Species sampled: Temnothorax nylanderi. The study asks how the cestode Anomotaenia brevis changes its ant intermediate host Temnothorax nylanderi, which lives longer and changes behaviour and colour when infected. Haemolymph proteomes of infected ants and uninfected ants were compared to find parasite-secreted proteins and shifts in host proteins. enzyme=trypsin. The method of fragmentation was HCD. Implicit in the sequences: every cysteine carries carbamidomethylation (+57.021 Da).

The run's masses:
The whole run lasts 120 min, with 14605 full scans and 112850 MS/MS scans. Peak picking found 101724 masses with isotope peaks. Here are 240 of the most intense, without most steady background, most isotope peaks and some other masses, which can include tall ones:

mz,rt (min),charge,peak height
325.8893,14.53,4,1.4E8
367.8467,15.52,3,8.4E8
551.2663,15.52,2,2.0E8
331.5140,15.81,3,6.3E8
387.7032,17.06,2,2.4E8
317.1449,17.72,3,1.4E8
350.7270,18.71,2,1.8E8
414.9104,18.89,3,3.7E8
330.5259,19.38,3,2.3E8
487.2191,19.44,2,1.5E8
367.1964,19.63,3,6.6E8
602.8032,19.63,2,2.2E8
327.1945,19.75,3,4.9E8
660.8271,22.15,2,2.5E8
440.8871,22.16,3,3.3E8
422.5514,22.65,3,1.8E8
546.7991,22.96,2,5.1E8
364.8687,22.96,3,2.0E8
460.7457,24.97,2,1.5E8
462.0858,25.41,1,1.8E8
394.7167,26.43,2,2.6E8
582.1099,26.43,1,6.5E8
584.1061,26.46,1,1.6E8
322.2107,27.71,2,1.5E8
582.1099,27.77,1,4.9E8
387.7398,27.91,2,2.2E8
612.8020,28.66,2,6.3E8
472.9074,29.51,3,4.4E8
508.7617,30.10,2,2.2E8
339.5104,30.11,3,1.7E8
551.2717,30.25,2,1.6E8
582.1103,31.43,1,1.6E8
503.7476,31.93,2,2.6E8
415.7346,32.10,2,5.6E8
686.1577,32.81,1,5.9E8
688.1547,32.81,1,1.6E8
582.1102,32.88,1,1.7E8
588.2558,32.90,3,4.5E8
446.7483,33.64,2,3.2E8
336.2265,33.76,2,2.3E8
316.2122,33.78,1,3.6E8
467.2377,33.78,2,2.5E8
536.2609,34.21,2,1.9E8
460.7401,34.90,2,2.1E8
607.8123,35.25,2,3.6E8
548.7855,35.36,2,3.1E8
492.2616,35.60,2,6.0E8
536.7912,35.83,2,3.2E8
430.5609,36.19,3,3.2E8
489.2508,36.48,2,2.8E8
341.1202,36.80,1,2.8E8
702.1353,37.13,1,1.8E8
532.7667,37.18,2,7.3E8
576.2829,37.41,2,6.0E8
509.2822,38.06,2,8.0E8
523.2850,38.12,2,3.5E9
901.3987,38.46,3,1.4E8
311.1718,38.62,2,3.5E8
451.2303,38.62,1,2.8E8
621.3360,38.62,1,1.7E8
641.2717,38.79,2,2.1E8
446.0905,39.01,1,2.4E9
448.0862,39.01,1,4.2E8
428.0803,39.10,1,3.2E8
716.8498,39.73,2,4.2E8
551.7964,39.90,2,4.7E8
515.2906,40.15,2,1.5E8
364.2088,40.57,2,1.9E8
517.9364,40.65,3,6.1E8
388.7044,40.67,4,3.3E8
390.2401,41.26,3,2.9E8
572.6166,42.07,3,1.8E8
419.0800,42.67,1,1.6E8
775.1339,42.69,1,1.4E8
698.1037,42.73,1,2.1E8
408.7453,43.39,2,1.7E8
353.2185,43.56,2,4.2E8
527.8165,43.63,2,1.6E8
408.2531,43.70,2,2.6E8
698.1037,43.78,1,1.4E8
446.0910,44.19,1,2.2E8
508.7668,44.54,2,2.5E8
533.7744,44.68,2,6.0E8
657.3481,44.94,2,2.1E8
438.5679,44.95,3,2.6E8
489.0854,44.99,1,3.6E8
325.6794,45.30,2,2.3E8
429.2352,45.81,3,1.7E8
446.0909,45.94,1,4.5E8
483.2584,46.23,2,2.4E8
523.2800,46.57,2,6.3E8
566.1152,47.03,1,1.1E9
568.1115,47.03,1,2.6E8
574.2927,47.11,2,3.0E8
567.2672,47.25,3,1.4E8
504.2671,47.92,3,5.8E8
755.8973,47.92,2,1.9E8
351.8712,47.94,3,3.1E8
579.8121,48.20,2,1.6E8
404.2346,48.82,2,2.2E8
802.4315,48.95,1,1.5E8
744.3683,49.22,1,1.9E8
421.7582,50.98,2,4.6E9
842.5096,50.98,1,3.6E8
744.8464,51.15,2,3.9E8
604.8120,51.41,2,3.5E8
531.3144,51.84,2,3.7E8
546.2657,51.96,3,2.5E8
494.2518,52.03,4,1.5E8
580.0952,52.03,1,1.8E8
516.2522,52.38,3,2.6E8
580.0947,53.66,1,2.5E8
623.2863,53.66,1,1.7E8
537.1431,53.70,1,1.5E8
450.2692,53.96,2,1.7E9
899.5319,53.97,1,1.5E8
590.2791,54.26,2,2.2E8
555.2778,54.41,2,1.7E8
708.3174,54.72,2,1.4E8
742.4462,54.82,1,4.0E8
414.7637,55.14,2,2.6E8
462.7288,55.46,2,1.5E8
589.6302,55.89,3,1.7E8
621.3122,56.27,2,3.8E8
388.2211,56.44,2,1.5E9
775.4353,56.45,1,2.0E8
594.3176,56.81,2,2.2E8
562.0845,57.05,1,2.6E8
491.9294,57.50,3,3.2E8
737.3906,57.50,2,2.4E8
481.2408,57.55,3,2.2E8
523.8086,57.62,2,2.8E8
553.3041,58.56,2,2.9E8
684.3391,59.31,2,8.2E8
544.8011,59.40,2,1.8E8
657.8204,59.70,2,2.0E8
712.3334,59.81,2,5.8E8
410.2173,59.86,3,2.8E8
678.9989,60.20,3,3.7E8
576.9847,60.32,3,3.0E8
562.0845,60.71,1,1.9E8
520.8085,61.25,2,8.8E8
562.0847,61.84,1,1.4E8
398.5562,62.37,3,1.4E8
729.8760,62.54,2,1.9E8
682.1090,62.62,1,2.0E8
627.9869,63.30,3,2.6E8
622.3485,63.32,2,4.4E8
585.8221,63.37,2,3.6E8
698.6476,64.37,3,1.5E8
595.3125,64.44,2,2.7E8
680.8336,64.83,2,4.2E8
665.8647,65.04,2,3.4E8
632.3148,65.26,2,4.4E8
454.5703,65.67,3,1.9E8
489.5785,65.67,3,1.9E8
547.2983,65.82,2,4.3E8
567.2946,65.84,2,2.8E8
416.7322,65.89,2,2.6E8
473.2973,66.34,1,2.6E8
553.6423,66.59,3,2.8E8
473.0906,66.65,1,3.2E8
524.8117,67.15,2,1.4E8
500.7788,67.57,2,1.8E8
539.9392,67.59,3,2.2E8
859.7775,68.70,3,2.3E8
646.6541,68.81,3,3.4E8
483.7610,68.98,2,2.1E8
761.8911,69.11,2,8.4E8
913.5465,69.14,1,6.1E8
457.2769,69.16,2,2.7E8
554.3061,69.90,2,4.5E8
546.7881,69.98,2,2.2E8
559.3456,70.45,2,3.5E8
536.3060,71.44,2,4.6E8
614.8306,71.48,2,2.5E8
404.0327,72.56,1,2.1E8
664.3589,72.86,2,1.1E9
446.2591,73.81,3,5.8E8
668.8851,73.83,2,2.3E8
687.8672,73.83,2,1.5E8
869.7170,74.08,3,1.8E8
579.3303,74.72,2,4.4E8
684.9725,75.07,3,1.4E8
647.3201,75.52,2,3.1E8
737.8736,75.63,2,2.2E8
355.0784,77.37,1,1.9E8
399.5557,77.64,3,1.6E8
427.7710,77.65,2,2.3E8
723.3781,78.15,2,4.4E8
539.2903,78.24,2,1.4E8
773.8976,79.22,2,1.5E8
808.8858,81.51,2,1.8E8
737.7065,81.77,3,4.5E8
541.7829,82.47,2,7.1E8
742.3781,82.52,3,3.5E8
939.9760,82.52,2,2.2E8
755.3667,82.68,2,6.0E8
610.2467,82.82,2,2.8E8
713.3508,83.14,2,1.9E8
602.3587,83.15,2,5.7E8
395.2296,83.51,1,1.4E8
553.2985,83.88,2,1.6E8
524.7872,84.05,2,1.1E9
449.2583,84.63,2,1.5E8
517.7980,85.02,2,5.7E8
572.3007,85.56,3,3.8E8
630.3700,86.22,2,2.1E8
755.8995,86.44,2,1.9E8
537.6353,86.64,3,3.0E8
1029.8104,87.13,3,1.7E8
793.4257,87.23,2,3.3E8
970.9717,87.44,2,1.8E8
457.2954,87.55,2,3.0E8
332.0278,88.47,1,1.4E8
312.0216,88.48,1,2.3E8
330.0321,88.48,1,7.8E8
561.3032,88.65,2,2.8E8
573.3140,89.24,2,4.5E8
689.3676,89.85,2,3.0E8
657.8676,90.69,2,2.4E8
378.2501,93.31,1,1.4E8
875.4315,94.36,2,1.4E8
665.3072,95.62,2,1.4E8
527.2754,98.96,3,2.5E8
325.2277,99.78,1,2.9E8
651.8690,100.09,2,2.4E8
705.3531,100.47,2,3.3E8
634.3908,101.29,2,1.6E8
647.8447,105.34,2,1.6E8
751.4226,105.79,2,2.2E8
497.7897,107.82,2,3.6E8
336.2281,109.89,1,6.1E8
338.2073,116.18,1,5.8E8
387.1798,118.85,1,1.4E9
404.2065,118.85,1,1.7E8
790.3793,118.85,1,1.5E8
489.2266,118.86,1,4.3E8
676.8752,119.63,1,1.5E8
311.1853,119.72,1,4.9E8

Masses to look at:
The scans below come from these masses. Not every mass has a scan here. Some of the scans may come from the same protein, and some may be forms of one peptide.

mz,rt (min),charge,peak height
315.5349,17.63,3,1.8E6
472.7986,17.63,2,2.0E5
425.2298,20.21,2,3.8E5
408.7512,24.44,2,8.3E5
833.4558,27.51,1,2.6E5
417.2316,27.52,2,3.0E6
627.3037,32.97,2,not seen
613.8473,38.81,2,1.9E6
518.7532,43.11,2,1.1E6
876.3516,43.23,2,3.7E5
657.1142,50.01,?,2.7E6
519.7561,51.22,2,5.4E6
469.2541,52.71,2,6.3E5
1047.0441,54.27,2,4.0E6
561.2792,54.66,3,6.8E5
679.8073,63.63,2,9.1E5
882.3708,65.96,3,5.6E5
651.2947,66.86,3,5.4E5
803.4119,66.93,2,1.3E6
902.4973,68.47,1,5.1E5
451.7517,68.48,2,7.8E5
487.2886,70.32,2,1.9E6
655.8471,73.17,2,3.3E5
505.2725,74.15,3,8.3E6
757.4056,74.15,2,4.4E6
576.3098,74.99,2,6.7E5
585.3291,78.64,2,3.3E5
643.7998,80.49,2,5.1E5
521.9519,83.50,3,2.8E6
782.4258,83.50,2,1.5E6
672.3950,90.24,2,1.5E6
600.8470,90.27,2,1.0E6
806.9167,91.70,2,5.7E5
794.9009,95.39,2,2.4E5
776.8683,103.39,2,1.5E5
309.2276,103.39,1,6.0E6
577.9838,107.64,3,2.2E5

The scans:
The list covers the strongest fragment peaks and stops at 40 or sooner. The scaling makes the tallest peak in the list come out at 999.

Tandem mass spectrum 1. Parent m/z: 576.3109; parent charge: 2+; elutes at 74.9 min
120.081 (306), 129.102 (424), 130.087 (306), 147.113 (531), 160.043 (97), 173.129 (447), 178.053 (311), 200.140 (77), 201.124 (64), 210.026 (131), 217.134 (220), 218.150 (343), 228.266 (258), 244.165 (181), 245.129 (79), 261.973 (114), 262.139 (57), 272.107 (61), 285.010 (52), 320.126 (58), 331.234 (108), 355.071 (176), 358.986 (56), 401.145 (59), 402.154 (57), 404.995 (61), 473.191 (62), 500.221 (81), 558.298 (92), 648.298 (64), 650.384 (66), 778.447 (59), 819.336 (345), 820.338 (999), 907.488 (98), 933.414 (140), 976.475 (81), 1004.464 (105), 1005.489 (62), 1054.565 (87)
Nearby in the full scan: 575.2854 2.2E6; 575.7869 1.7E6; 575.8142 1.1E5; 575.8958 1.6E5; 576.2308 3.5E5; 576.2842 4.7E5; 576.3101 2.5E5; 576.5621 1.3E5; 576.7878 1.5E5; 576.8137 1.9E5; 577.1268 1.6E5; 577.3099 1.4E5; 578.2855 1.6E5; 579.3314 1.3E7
Top candidate: PFEQAAFTLK - confident
Fragment annotation: {"y1": 147.113, "y1-H2O": 129.102, "immonium F": 120.081, "y1-NH3": 130.087, "a2": 217.134, "y8": 907.488, "y9": 1054.565, "b2": 245.129, "y6": 650.384, "y7": 778.447}

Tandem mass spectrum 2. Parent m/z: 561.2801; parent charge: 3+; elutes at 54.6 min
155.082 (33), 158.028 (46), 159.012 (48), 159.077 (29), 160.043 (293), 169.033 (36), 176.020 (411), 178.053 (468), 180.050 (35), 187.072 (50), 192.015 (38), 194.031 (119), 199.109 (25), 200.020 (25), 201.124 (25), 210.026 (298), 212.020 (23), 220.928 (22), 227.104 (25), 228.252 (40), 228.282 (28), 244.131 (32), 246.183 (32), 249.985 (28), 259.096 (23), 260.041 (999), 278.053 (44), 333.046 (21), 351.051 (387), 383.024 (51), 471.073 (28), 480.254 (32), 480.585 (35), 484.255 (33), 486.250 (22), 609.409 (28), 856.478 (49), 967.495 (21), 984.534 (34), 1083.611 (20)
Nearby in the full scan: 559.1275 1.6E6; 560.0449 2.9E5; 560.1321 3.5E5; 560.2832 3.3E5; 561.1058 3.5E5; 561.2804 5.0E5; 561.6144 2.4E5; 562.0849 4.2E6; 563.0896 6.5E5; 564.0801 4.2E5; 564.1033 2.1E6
Top candidate: ADGPEEVQCSHLLVK - probable
Fragment annotation: {"b2": 187.072, "y7": 856.478, "y12^3 M+1": 480.585, "y8": 984.534, "y8-NH3^2": 484.255, "y2": 246.183, "y12^3": 480.254, "a2": 159.077, "y5": 609.409, "y8-NH3": 967.495, "y9": 1083.611}

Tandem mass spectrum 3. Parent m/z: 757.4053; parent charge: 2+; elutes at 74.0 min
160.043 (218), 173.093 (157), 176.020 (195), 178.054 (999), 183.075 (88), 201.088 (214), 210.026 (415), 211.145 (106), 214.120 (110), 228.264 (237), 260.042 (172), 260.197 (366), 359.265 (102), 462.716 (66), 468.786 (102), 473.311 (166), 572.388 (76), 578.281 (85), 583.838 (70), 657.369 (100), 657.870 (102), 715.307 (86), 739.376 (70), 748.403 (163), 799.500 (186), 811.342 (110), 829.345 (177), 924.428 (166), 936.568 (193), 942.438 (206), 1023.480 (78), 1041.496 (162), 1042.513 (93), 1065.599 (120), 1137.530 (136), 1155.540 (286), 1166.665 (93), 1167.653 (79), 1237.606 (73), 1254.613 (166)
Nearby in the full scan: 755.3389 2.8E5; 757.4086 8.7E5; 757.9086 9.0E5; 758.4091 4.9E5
Top candidate: EAFTEHNIVNVLK - confident
Fragment annotation: {"y2": 260.197, "b10": 1155.540, "b2": 201.088, "b8": 942.438, "y8": 936.568, "y7": 799.500, "b7": 829.345, "b8-H2O": 924.428, "b11": 1254.613, "y4": 473.311, "precursor-H2O^2": 748.403, "b9": 1041.496, "a2": 173.093, "b10-H2O": 1137.530, "y9": 1065.599, "int VN": 214.120, "b7-H2O": 811.342, "y8^2": 468.786, "y3": 359.265, "y11^2 M+1": 657.870, "y11^2": 657.369, "y10": 1166.665, "b2-H2O": 183.075, "b6": 715.307, "b10^2": 578.281, "b9-H2O": 1023.480, "b11-NH3": 1237.606, "y10^2": 583.838, "b8-H2O^2": 462.716}

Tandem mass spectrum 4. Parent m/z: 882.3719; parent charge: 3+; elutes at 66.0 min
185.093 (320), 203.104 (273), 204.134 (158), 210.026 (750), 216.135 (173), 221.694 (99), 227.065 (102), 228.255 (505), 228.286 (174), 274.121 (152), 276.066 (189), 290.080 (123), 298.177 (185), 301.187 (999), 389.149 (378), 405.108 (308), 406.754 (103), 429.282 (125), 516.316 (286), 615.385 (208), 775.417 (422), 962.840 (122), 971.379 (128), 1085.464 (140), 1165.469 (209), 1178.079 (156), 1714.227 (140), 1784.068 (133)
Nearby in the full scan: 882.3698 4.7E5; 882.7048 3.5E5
Top candidate: TTLCDLCEDEDCEDICVSKPGK isolated at M+1 - probable
Fragment annotation: {"y3": 301.187, "y7": 775.417, "int LCD": 389.149, "b2-H2O": 185.093, "int CED": 405.108, "y5": 516.316, "b2": 203.104, "y6": 615.385, "int CD": 276.066, "b3-H2O": 298.177, "int SK": 216.135, "y2": 204.134, "int LC": 274.121, "y4": 429.282, "int CE": 290.080}

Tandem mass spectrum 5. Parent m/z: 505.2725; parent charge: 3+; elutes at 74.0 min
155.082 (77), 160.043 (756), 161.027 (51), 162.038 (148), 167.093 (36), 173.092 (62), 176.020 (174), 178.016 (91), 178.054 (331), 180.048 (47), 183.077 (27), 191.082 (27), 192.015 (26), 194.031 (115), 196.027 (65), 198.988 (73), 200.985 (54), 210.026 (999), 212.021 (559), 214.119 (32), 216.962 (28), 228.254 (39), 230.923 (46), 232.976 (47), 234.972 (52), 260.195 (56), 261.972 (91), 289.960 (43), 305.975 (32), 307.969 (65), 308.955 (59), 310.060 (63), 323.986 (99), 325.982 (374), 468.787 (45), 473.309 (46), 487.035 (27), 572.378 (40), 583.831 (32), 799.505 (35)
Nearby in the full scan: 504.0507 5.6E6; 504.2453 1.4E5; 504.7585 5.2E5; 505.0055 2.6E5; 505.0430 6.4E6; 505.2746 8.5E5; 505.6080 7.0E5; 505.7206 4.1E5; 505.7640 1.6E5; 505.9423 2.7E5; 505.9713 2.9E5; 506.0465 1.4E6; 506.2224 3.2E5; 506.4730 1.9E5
The same neutral mass as scan 3, in a different charge state and at about the same time. Recurring here: scan 3's y2, y4, y7, y8^2 and y10^2.
Top candidate: EAFTEHNIVNVLK - probable
Fragment annotation: {"a2": 173.092, "y2": 260.195, "y4": 473.309, "y8^2": 468.787, "y5": 572.378, "y7": 799.505, "y10^2": 583.831, "b2-H2O": 183.077}

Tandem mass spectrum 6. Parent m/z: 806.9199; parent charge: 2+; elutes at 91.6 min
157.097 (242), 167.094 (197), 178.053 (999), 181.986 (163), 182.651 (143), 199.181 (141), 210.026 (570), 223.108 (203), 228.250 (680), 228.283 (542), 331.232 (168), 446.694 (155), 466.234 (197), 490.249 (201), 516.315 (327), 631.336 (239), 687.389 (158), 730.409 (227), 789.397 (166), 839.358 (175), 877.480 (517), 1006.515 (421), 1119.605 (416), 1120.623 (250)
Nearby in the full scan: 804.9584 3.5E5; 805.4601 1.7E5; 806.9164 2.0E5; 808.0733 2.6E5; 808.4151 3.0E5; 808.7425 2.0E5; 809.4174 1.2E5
Top candidate: VGSSYLEFVDGQIAK - confident
Fragment annotation: {"y8": 877.480, "y9": 1006.515, "y10": 1119.605, "y5": 516.315, "b2": 157.097, "y6": 631.336, "y7": 730.409, "y3": 331.232}

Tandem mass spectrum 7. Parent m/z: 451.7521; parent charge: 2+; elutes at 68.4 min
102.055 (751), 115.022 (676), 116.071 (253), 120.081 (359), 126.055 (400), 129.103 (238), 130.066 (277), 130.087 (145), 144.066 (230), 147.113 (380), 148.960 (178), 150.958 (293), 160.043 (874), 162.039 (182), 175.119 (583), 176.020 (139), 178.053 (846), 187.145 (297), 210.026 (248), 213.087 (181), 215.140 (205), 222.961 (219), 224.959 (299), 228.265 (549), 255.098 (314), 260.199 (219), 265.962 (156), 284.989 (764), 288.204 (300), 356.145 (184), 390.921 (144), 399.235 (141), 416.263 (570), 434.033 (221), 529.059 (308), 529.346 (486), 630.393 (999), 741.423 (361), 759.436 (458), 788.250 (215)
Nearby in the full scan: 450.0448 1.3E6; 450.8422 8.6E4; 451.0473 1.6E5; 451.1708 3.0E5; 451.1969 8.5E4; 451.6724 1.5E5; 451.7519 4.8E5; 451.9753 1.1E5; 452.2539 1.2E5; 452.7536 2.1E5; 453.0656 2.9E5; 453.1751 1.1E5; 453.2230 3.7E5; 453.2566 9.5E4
Top candidate: (+42.01)-TETLQLR - confident
Fragment annotation: {"y5": 630.393, "immonium E": 102.055, "y1": 175.119, "y3": 416.263, "y4": 529.346, "y6": 759.436, "y6-H2O": 741.423, "b2-H2O": 255.098, "y2": 288.204, "a1": 116.071, "b1": 144.066, "b3-H2O": 356.145, "y3-NH3": 399.235}

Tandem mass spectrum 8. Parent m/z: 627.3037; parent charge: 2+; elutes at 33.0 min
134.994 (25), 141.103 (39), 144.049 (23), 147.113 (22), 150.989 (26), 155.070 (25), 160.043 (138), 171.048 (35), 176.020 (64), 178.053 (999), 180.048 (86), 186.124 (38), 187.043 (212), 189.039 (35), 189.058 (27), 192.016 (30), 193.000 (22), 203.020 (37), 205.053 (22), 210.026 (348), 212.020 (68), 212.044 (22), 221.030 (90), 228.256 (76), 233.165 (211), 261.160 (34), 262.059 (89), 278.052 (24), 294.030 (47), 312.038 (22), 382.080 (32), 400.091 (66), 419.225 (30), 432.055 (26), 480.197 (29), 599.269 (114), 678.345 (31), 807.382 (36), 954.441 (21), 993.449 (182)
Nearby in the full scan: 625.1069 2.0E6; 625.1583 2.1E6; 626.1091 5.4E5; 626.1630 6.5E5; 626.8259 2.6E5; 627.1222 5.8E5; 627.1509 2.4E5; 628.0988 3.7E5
Top candidate: FIGEESTASGQK - probable
Fragment annotation: {"a2": 233.165, "y10": 993.449, "y8": 807.382, "b2": 261.160, "y7": 678.345, "y4": 419.225, "y1": 147.113}

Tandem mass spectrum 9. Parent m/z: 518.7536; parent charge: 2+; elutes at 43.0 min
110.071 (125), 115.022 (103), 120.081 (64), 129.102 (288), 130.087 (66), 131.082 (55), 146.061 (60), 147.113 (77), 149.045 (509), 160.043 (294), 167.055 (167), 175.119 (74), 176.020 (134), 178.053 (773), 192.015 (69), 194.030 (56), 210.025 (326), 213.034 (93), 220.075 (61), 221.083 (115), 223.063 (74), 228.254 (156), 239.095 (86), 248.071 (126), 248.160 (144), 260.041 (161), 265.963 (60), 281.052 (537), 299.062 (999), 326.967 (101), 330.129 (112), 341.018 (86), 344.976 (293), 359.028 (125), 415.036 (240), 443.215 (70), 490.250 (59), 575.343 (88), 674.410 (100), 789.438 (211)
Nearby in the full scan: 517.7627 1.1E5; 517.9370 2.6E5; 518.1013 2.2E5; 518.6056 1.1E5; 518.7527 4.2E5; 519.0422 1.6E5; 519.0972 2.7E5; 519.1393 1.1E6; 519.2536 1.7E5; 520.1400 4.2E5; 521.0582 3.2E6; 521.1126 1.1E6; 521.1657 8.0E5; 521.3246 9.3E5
Top candidate: SCDVDLVTK - probable
Fragment annotation: {"y1-H2O": 129.102, "y7": 789.438, "y2": 248.160, "b2": 248.071, "y6": 674.410, "y5": 575.343, "y1": 147.113, "y1-NH3": 130.087, "a2": 220.075}

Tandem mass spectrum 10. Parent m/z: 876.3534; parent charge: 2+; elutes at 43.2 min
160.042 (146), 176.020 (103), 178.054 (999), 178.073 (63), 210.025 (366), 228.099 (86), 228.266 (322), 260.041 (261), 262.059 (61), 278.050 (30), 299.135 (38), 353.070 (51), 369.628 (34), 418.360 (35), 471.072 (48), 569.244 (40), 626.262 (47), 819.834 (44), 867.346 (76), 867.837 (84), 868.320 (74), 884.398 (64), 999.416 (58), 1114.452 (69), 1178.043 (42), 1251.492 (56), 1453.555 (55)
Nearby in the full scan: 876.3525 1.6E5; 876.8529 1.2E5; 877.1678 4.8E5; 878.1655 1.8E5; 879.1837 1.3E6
Top candidate: (+42.01)-ANASDHDDSVECYAR - confident
Fragment annotation: {"b2": 228.099, "precursor-NH3^2": 867.837, "precursor-H2O^2": 867.346, "b8": 868.320, "y9": 1114.452, "y7": 884.398, "y8": 999.416, "y10": 1251.492, "y12": 1453.555, "y10^2": 626.262, "y14^2": 819.834, "y4": 569.244, "b3": 299.135}

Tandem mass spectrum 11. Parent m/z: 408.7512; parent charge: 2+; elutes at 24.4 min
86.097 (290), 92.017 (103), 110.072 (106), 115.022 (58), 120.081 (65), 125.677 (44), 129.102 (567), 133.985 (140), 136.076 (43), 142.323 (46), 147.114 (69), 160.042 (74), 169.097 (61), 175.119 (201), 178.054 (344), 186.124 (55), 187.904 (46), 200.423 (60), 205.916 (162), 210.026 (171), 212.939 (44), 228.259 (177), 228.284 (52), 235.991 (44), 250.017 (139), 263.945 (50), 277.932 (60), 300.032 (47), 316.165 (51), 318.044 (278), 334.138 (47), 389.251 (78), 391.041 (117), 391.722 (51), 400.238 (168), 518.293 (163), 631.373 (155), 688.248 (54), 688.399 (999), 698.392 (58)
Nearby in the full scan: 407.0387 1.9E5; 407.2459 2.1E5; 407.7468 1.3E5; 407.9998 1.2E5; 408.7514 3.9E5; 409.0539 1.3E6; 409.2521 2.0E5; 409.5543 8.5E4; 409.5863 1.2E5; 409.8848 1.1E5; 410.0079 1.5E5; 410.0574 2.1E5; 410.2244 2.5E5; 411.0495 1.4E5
Top candidate: KGIETLR - probable
Fragment annotation: {"y6": 688.399, "immonium L/I": 86.097, "y1": 175.119, "precursor-NH3^2": 400.238, "y4": 518.293, "y5": 631.373, "y3": 389.251, "b2-NH3": 169.097, "b2": 186.124}

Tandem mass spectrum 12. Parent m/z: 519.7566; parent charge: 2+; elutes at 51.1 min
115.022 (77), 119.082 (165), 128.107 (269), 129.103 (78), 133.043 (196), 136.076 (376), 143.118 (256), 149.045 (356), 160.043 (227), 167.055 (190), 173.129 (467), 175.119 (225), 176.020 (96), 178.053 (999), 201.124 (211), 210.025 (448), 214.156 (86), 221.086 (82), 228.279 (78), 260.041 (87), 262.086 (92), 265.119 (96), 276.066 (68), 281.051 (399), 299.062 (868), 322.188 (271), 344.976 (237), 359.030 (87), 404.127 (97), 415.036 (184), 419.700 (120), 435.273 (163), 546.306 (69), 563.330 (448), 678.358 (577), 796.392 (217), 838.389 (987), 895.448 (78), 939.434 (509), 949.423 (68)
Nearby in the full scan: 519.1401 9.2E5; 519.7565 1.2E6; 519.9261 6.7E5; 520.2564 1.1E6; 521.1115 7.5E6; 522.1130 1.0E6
Top candidate: VTCDQIFR - confident
Fragment annotation: {"y6": 838.389, "y5": 678.358, "y7": 939.434, "a2": 173.129, "y4": 563.330, "y2": 322.188, "y1": 175.119, "b2": 201.124, "immonium C(cam)": 133.043, "y3": 435.273, "y6^2": 419.700, "int CDQ": 404.127, "y4-NH3": 546.306}

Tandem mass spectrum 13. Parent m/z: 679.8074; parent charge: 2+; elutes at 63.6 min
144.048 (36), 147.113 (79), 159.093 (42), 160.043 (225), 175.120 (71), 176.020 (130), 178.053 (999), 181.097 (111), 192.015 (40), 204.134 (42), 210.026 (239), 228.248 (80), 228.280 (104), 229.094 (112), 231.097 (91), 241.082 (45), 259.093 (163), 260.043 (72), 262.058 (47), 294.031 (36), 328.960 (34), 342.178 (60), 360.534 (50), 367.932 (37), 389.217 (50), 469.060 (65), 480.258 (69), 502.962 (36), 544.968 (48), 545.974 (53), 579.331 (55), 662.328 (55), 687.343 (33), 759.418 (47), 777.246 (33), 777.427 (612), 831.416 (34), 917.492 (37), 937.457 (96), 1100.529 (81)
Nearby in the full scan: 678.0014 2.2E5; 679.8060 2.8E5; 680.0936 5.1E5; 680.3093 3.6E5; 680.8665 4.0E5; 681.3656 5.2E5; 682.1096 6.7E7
Top candidate: EEYCPTVSAFR - confident
Fragment annotation: {"y7": 777.427, "b2": 259.093, "y8": 937.457, "a2": 231.097, "y9": 1100.529, "y1": 175.120, "y4": 480.258, "y5": 579.331, "y7^2": 389.217, "y7-H2O": 759.418, "b2-H2O": 241.082}

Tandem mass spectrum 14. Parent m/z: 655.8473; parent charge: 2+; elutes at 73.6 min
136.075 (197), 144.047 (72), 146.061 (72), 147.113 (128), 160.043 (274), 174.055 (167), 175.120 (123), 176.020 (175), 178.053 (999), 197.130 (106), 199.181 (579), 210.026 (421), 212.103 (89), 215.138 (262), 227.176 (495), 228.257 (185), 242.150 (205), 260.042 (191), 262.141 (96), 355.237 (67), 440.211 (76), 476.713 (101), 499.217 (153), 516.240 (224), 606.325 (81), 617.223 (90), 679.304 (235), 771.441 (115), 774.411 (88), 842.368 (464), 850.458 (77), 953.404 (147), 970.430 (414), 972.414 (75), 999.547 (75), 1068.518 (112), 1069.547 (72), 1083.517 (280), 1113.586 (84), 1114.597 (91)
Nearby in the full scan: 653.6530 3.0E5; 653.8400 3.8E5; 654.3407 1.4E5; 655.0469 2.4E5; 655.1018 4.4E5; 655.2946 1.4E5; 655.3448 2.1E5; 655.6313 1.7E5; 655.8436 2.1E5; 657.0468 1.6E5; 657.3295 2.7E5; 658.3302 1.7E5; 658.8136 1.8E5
Top candidate: ILIQYYPERD isolated at M+1 - confident
Fragment annotation: {"a2": 199.181, "b2": 227.176, "y6": 842.368, "y7": 970.430, "y8": 1083.517, "y5": 679.304, "y4": 516.240, "int IQ": 242.150, "immonium Y": 136.075, "y4-NH3": 499.217, "y7-NH3": 953.404, "y7-H2O^2": 476.713, "int LIQ": 355.237}

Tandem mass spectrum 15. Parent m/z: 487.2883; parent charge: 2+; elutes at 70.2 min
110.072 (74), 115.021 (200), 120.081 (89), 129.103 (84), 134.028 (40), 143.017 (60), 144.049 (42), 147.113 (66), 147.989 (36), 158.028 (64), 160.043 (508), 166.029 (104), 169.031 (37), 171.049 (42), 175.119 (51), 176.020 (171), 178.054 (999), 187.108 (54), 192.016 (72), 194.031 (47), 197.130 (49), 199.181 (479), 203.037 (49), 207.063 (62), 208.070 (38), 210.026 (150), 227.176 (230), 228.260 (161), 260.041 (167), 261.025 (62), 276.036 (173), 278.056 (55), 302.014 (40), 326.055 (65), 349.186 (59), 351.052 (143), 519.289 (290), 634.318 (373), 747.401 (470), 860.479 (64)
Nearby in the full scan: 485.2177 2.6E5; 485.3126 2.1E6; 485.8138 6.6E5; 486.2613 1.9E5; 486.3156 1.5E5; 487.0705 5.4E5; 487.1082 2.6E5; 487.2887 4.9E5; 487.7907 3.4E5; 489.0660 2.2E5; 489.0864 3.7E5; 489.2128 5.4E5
Top candidate: LLIDGISSR - probable
Fragment annotation: {"a2": 199.181, "y7": 747.401, "y6": 634.318, "y5": 519.289, "b2": 227.176, "y8": 860.479, "y3": 349.186, "y1": 175.119}

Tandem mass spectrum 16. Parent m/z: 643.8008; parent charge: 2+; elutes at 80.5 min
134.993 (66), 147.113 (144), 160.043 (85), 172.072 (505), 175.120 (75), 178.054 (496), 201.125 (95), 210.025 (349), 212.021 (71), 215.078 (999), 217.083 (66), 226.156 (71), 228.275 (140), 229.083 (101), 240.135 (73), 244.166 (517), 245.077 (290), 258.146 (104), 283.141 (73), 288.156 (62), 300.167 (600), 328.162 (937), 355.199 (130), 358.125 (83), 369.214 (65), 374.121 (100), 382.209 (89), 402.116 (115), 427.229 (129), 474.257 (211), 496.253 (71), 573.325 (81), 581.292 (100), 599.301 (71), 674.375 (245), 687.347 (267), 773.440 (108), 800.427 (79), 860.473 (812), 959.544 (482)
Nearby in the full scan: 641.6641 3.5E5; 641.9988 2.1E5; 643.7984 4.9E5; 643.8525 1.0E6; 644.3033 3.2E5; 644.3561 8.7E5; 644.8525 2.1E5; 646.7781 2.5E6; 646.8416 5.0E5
Top candidate: (+42.01)-ADEELPAGWEK - probable
Fragment annotation: {"y6": 687.347, "y1": 147.113, "y2-H2O": 258.146, "b2": 229.083, "b3": 358.125, "y7": 800.427}

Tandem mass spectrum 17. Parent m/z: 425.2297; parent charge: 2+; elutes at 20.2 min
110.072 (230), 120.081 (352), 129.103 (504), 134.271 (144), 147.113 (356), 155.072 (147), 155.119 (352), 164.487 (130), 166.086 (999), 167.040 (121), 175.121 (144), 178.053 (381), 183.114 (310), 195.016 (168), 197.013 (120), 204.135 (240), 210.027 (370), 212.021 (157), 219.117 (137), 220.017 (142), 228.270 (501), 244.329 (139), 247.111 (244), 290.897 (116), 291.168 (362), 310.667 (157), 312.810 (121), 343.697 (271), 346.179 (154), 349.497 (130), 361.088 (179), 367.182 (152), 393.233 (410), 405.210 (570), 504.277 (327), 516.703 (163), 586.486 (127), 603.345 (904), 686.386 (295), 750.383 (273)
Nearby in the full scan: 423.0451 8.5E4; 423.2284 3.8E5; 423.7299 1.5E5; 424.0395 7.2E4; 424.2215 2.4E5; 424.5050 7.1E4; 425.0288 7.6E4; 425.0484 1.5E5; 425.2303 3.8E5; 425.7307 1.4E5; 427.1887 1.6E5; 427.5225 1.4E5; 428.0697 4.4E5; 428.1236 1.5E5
Top candidate: VM(+15.99)VVNSGK - confident
Fragment annotation: {"y6": 603.345, "y4": 405.210, "y1-H2O": 129.103, "precursor-CH4SO^2": 393.233, "y3": 291.168, "y1": 147.113, "y5": 504.277, "b2-CH4SO": 183.114, "y7-CH4SO": 686.386, "y7": 750.383, "b2": 247.111, "y2": 204.135, "b3": 346.179, "y7-NH3^2": 367.182, "a2": 219.117}

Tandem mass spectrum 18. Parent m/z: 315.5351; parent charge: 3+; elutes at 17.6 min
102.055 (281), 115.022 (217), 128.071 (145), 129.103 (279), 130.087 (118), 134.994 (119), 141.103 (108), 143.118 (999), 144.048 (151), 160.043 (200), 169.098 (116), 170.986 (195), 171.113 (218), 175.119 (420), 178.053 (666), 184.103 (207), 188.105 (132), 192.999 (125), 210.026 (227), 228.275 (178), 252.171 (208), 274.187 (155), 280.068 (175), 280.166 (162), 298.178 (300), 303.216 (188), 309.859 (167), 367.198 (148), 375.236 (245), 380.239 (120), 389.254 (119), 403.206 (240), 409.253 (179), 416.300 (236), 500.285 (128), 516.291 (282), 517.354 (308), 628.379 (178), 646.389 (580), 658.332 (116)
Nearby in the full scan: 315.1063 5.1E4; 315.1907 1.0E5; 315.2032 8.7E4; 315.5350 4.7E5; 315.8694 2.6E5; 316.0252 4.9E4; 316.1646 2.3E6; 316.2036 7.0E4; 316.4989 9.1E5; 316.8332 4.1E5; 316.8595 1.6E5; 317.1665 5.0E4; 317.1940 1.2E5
Compared with scan 11, this peptide measures about 128.10 Da heavier. Moved by the same mass: that scan's y1 to 303.216 (y2 here), y3 to 517.354 (y4 here), y4 to 646.389 (y5 here).
Top candidate: KGIETLRK - confident
Fragment annotation: {"y5": 646.389, "y4": 517.354, "immonium E": 102.055, "y1-H2O": 129.103, "y3": 416.300, "y2": 303.216, "y5-H2O": 628.379, "precursor-NH3^3": 309.859, "int ETLR": 500.285, "y6^2": 380.239, "y1-NH3": 130.087, "b2-NH3": 169.098, "b3-H2O^2": 141.103}

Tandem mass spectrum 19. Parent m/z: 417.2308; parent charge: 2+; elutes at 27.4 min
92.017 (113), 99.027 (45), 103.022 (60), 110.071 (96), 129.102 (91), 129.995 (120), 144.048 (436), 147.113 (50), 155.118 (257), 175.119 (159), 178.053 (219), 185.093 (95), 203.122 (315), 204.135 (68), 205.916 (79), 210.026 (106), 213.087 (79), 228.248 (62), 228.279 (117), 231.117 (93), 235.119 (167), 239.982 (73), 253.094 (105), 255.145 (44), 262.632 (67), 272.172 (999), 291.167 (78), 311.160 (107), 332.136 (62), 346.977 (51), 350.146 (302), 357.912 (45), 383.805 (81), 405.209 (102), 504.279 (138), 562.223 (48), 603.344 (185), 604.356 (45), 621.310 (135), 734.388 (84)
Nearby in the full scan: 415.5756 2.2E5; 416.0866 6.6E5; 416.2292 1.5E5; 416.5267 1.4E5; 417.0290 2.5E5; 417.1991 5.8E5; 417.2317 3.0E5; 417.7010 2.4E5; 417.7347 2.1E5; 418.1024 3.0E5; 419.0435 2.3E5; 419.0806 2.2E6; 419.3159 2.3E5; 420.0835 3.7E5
Relative to scan 17, this peptide measures about 16.00 Da lighter. The peaks in common include that scan's y1, y2, y3, y4, y5 and y6. Shifted by that mass: that scan's b2 to 231.117, y7 to 734.388.
Top candidate: VMVVNSGK - confident
Fragment annotation: {"a2": 203.122, "y6": 603.344, "y5": 504.279, "y4": 405.209, "b2": 231.117, "y1-H2O": 129.102, "y7": 734.388, "y3": 291.167, "y2": 204.135, "y1": 147.113}

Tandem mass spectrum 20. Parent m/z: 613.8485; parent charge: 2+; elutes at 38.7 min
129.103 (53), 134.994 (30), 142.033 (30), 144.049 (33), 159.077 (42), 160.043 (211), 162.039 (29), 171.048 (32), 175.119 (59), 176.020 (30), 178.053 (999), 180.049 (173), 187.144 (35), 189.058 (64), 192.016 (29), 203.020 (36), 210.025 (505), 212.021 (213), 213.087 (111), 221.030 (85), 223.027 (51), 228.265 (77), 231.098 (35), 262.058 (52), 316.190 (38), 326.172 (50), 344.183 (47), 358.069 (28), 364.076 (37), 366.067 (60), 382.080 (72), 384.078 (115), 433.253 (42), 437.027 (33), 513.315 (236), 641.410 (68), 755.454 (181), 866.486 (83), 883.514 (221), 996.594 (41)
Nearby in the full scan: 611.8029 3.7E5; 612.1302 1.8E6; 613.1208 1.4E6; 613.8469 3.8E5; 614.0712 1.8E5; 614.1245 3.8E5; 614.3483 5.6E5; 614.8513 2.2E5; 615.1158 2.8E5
Top candidate: (+42.01)-STIQNKPQLR - confident
Fragment annotation: {"y4": 513.315, "y7": 883.514, "y6": 755.454, "b2-H2O": 213.087, "y7-NH3": 866.486, "y5": 641.410, "y1": 175.119, "b3-H2O": 326.172, "b3": 344.183, "y8": 996.594, "a3": 316.190, "b2": 231.098}

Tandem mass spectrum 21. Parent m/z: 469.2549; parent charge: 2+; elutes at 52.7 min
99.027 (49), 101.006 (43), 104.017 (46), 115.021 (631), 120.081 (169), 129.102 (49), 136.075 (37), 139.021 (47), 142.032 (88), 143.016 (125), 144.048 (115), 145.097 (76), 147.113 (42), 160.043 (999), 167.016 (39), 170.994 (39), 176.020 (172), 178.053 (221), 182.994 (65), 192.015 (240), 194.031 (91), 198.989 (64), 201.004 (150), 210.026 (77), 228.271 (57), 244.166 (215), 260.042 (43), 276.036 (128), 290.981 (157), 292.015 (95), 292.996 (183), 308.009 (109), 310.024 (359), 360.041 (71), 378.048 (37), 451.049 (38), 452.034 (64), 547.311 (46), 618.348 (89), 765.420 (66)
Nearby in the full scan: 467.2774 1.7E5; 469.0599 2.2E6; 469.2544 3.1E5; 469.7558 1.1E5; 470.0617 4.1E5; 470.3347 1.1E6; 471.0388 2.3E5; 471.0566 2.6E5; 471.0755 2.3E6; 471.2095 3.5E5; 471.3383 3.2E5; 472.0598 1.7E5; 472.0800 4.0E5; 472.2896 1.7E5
Top candidate: ATFAELASK - probable
Fragment annotation: {"immonium F": 120.081, "y6": 618.348, "a2": 145.097, "y7": 765.420, "y1-H2O": 129.102, "y5": 547.311, "y1": 147.113}

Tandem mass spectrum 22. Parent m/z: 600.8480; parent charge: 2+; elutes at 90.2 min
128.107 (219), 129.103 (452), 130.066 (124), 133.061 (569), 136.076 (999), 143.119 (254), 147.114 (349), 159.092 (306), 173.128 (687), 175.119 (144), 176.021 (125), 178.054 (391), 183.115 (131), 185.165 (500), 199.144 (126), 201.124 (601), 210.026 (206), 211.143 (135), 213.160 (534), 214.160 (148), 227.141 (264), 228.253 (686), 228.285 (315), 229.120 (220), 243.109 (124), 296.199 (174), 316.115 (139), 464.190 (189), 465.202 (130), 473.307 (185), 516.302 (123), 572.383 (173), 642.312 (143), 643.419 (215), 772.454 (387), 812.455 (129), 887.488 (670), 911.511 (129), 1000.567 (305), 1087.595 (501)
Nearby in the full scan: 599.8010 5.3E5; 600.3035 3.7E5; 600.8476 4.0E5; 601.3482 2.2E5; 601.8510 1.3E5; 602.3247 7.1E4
Top candidate: ISIDEAVNLVK - confident
Fragment annotation: {"a2": 173.128, "y8": 887.488, "b2": 201.124, "y10": 1087.595, "y1-H2O": 129.103, "y7": 772.454, "y1": 147.114, "y9": 1000.567, "y6": 643.419, "y4": 473.307, "b3-H2O": 296.199, "y5": 572.383, "int DEA": 316.115, "b2-H2O": 183.115}

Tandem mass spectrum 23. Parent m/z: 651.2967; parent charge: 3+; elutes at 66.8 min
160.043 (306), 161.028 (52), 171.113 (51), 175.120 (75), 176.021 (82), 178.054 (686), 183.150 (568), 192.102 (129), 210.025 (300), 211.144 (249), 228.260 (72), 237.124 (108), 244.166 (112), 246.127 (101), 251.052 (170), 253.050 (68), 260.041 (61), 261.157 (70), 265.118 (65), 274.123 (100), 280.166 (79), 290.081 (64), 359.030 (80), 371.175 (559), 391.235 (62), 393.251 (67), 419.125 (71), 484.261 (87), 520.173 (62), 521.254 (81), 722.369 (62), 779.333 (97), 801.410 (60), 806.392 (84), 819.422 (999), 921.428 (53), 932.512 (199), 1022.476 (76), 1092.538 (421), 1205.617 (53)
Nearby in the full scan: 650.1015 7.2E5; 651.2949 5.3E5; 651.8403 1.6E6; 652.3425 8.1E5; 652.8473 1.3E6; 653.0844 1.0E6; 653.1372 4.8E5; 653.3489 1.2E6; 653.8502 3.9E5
Top candidate: YTIQDDGHTDWVSCVR - probable
Fragment annotation: {"a2": 237.124, "y13-NH3^2": 779.333, "y6": 806.392, "y4": 521.254, "y8": 1022.476, "y1": 175.120, "b2": 265.118, "y7": 921.428}

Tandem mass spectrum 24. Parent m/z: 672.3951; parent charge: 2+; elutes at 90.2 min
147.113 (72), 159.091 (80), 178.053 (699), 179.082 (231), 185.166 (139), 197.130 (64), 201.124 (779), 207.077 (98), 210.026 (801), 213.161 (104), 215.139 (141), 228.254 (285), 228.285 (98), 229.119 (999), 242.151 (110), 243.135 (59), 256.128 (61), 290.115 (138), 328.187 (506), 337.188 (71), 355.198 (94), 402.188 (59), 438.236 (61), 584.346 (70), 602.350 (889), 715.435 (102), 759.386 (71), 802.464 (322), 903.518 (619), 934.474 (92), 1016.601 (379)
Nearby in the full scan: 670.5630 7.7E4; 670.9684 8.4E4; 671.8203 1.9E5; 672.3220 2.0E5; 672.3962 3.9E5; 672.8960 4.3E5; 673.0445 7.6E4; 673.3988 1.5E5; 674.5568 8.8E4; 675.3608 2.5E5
Top candidate: DLVITSLPGTVTK - confident
Fragment annotation: {"b2": 229.119, "y6": 602.350, "a2": 201.124, "y9": 903.518, "b3": 328.187, "y10": 1016.601, "y8": 802.464, "int IT": 215.139, "int LV-CO": 185.166, "int LV": 213.161, "y7": 715.435, "int SLPG": 355.198, "y1": 147.113, "y6-H2O": 584.346, "int IT-H2O": 197.130, "int PGT": 256.128}

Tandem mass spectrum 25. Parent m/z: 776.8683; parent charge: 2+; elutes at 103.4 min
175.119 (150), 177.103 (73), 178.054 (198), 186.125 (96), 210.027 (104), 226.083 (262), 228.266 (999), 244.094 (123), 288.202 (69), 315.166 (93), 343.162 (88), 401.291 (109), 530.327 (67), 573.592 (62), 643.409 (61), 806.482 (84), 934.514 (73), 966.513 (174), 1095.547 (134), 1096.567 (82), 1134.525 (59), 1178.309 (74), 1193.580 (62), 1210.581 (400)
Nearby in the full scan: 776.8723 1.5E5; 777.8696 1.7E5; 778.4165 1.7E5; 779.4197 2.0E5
Top candidate: (+42.01)-SNVDECYIEILR - confident
Fragment annotation: {"y9": 1210.581, "b2-H2O": 226.083, "y7": 966.513, "y1": 175.119, "y8": 1095.547, "b2": 244.094, "y3": 401.291, "a3": 315.166, "b3": 343.162, "y6": 806.482, "y2": 288.202, "y4": 530.327, "y5": 643.409}

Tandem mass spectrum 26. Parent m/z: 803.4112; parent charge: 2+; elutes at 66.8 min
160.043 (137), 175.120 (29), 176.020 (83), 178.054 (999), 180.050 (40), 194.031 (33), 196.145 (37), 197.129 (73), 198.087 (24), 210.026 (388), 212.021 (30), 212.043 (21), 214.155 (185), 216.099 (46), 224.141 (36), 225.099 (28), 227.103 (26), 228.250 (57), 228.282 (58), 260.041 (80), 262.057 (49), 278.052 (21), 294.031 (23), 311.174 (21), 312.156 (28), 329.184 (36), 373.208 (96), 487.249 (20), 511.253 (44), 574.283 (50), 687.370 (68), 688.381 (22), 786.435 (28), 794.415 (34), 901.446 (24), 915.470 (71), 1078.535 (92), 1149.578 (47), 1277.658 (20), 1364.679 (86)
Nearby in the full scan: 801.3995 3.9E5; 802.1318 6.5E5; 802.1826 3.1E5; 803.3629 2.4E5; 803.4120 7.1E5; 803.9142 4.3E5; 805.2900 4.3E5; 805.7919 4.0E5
Top candidate: QISQAYEVLSNPEK - confident
Fragment annotation: {"a2": 214.155, "y3": 373.208, "y9": 1078.535, "y12": 1364.679, "y8": 915.470, "y6": 687.370, "y5": 574.283, "y10": 1149.578, "b5-NH3": 511.253, "b3": 329.184, "b2-H2O": 224.141, "precursor-H2O^2": 794.415, "y7": 786.435, "b3-NH3": 312.156, "b8-H2O": 901.446, "b3-H2O": 311.174, "y11": 1277.658, "y4": 487.249}

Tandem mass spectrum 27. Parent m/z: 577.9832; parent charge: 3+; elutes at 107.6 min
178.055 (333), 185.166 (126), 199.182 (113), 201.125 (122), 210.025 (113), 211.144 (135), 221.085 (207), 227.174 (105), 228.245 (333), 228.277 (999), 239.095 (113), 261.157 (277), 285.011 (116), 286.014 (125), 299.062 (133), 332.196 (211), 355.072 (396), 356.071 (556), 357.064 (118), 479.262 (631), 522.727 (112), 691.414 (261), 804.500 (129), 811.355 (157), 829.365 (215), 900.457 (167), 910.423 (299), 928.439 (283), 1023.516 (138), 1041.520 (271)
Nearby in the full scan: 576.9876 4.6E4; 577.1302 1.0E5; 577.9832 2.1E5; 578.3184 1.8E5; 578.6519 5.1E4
Top candidate: EDELRDAVLLVFANK - probable
Fragment annotation: {"y4": 479.262, "b8-H2O": 910.423, "b8": 928.439, "y2": 261.157, "b9": 1041.520, "y6": 691.414, "b7": 829.365, "y3": 332.196, "b7-H2O": 811.355, "b9-H2O": 1023.516, "y7": 804.500}

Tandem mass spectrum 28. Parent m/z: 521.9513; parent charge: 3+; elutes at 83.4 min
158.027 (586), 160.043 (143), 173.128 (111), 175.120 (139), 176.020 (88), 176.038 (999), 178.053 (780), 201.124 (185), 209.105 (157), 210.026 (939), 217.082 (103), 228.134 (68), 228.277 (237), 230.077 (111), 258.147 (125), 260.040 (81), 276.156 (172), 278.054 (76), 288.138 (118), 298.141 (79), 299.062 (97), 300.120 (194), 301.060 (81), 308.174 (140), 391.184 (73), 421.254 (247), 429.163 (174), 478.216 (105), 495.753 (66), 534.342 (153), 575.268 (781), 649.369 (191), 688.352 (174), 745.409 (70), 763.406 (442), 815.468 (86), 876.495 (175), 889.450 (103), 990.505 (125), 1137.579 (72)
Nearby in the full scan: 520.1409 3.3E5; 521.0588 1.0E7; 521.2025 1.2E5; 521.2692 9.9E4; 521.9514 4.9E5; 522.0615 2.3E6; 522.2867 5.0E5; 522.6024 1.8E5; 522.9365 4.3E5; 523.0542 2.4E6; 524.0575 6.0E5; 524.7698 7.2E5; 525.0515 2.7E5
Top candidate: HAVLLDNLLPSDEK - confident
Fragment annotation: {"y5": 575.268, "b7": 763.406, "b4": 421.254, "int PSD": 300.120, "b6": 649.369, "b8": 876.495, "int PSDE": 429.163, "y6": 688.352, "y2": 276.156, "b2": 209.105, "b5": 534.342, "b3": 308.174, "y2-H2O": 258.147, "y5^2": 288.138, "y4": 478.216, "y3": 391.184, "b7-H2O": 745.409}

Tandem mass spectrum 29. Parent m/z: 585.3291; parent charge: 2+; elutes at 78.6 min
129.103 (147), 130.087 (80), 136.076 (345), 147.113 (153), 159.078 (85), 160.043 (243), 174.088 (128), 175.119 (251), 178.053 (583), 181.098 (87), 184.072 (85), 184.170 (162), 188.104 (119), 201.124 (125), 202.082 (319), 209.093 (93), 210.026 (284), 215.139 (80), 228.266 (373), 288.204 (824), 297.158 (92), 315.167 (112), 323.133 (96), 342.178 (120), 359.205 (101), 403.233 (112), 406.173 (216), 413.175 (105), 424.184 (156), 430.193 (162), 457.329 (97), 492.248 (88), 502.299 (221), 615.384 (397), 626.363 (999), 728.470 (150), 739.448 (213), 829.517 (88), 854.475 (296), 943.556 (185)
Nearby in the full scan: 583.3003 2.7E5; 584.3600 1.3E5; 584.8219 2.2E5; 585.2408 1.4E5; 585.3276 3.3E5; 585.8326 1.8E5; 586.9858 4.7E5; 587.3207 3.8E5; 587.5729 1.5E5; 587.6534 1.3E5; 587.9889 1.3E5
Top candidate: EPNTLIVDIR - confident
Fragment annotation: {"y2": 288.204, "y5": 615.384, "y1": 175.119, "y4": 502.299, "y8": 943.556, "b4-H2O": 424.184, "y6": 728.470, "y3": 403.233, "b3-H2O": 323.133, "b2-H2O": 209.093, "y7": 829.517}
Probable second peptide in the scan: NSIDIPGIPSR, 2+, precursor 584.82. Ions: b2 202.082, b3 315.167, y3 359.205, b4 430.193, y6 626.363, y7 739.448, y8 854.475

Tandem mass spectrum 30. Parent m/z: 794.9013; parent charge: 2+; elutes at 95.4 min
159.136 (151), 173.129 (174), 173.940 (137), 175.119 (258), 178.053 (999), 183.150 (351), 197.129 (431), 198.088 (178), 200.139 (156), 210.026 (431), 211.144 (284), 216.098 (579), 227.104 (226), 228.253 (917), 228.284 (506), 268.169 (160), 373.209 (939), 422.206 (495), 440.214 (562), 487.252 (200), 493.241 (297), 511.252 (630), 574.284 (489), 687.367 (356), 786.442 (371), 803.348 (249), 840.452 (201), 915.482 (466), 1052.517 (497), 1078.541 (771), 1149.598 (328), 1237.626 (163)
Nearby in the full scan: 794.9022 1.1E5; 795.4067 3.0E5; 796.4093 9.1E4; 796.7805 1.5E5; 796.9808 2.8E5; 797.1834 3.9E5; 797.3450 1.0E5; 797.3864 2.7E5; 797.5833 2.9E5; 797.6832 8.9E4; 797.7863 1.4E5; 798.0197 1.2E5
Relative to scan 26, this peptide measures about 17.02 Da lighter. The peaks in common include that scan's y3, y4, y5, y6, y7, y8 and y9.
Top candidate: (-17.03)-QISQAYEVLSNPEK - confident
Fragment annotation: {"y3": 373.209, "y9": 1078.541, "b5": 511.252, "int SQ": 216.098, "b4": 440.214, "b4-H2O": 422.206, "y5": 574.284, "y8": 915.482, "a2": 197.129, "y7": 786.442, "y6": 687.367, "b5-H2O": 493.241, "b7": 803.348, "int PE": 227.104, "y4": 487.252, "int SQ-H2O": 198.088}

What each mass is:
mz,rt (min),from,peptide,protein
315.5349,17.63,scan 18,KGIETLRK,Alpha-tocopherol transfer protein-like (A0A6J1QAS5)
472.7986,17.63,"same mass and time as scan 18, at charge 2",KGIETLRK,Alpha-tocopherol transfer protein-like (A0A6J1QAS5)
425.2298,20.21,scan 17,VM(+15.99)VVNSGK,Alpha-tocopherol transfer protein-like (A0A6J1QAS5)
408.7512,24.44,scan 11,KGIETLR,Alpha-tocopherol transfer protein-like (A0A6J1QAS5)
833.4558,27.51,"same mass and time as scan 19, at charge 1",VMVVNSGK,Alpha-tocopherol transfer protein-like (A0A6J1QAS5)
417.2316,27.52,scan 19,VMVVNSGK,Alpha-tocopherol transfer protein-like (A0A6J1QAS5)
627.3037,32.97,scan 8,FIGEESTASGQK,Inositol-1-monophosphatase (A0A6J1PFZ5)
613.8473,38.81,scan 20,(+42.01)-STIQNKPQLR,Cytochrome c oxidase subunit 6C (A0A6J1Q3H7)
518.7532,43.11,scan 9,SCDVDLVTK,Inositol-1-monophosphatase (A0A6J1PFZ5)
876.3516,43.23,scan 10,(+42.01)-ANASDHDDSVECYAR,Retinol-binding protein pinta-like (A0A6J1PX39)
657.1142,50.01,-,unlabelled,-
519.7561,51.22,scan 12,VTCDQIFR,Alpha-tocopherol transfer protein-like (A0A6J1QAS5)
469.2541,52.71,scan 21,ATFAELASK,Peptidyl-prolyl cis-trans isomerase (A0A6J1REN0)
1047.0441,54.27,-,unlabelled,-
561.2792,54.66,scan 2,ADGPEEVQCSHLLVK,Peptidyl-prolyl cis-trans isomerase (A0A6J1REN0)
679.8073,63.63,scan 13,EEYCPTVSAFR,CD109 antigen-like (A0A6J1PGW1)
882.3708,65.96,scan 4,TTLCDLCEDEDCEDICVSKPGK isolated at M+1,CD109 antigen-like (A0A6J1PGW1)
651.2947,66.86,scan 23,YTIQDDGHTDWVSCVR,Small ribosomal subunit protein RACK1 (A0A6J1QQZ2)
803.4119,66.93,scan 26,QISQAYEVLSNPEK,DnaJ homolog subfamily A member 4 isoform X1 (A0A6J1PR37)
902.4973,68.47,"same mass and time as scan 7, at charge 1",(+42.01)-TETLQLR,Small ribosomal subunit protein RACK1 (A0A6J1QQZ2)
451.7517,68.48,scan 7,(+42.01)-TETLQLR,Small ribosomal subunit protein RACK1 (A0A6J1QQZ2)
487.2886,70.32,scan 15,LLIDGISSR,Inositol-1-monophosphatase (A0A6J1PFZ5)
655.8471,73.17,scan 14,ILIQYYPERD isolated at M+1,Inositol-1-monophosphatase (A0A6J1PFZ5)
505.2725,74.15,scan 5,EAFTEHNIVNVLK,Alpha-tocopherol transfer protein-like (A0A6J1QAS5)
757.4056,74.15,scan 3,EAFTEHNIVNVLK,Alpha-tocopherol transfer protein-like (A0A6J1QAS5)
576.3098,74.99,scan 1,PFEQAAFTLK,Peptidyl-prolyl cis-trans isomerase (A0A6J1REN0)
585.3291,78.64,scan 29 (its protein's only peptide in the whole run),EPNTLIVDIR,Sulfurtransferase (A0A6J1PX40) (rests on one peptide)
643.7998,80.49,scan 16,(+42.01)-ADEELPAGWEK,Peptidyl-prolyl cis-trans isomerase (A0A6J1REN0)
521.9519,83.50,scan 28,HAVLLDNLLPSDEK,Alpha-tocopherol transfer protein-like (A0A6J1QAS5)
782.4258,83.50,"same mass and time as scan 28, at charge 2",HAVLLDNLLPSDEK,Alpha-tocopherol transfer protein-like (A0A6J1QAS5)
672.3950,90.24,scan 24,DLVITSLPGTVTK,DnaJ homolog subfamily A member 4 isoform X1 (A0A6J1PR37)
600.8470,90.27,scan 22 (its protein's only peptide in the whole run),ISIDEAVNLVK,NIF3-like protein 1 (A0A4S2KYR3) (rests on one peptide)
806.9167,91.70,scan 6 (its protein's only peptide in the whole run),VGSSYLEFVDGQIAK,Uncharacterized protein LOC112463896 (A0A6J1QVE8) (rests on one peptide)
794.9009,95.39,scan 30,(-17.03)-QISQAYEVLSNPEK,DnaJ homolog subfamily A member 4 isoform X1 (A0A6J1PR37)
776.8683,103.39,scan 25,(+42.01)-SNVDECYIEILR,Inositol-1-monophosphatase (A0A6J1PFZ5)
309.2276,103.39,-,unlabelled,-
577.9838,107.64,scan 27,EDELRDAVLLVFANK,ADP-ribosylation factor (A0A6J1PXN6)

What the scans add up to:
- Scans 1, 2, 16 and 21: 4 peptides of Peptidyl-prolyl cis-trans isomerase (LOC112467985, A0A6J1REN0, Temnothorax curvispinosus). These scans cover residues 2-12, 48-62, 100-108 and 132-141 of its 162 residues.
- Scans 3, 5, 11, 12, 17, 18, 19 and 28: 6 peptides of Alpha-tocopherol transfer protein-like (LOC112458855, A0A6J1QAS5, Temnothorax curvispinosus). These scans cover residues 31-38, 83-109, 118-125 and 132-139 of its 286 residues.
- Scans 4 and 13: 2 peptides of CD109 antigen-like (LOC112452612, A0A6J1PGW1, Temnothorax curvispinosus). These scans cover residues 441-451 and 484-505 of its 539 residues.
- Scans 7 and 23: 2 peptides of Small ribosomal subunit protein RACK1 (LOC112462677, A0A6J1QQZ2, Temnothorax curvispinosus). These scans cover residues 2-8 and 140-155 of its 317 residues.
- Scans 8, 9, 14, 15 and 25: 5 peptides of Inositol-1-monophosphatase (LOC112452482, A0A6J1PFZ5, Temnothorax curvispinosus). These scans cover residues 2-13, 36-44, 52-60, 66-77 and 263-272 of its 272 residues.
- Scans 24, 26 and 30: 2 peptides of DnaJ homolog subfamily A member 4 isoform X1 (LOC112454541, A0A6J1PR37, Temnothorax curvispinosus). These scans cover residues 49-62 and 291-303 of its 401 residues.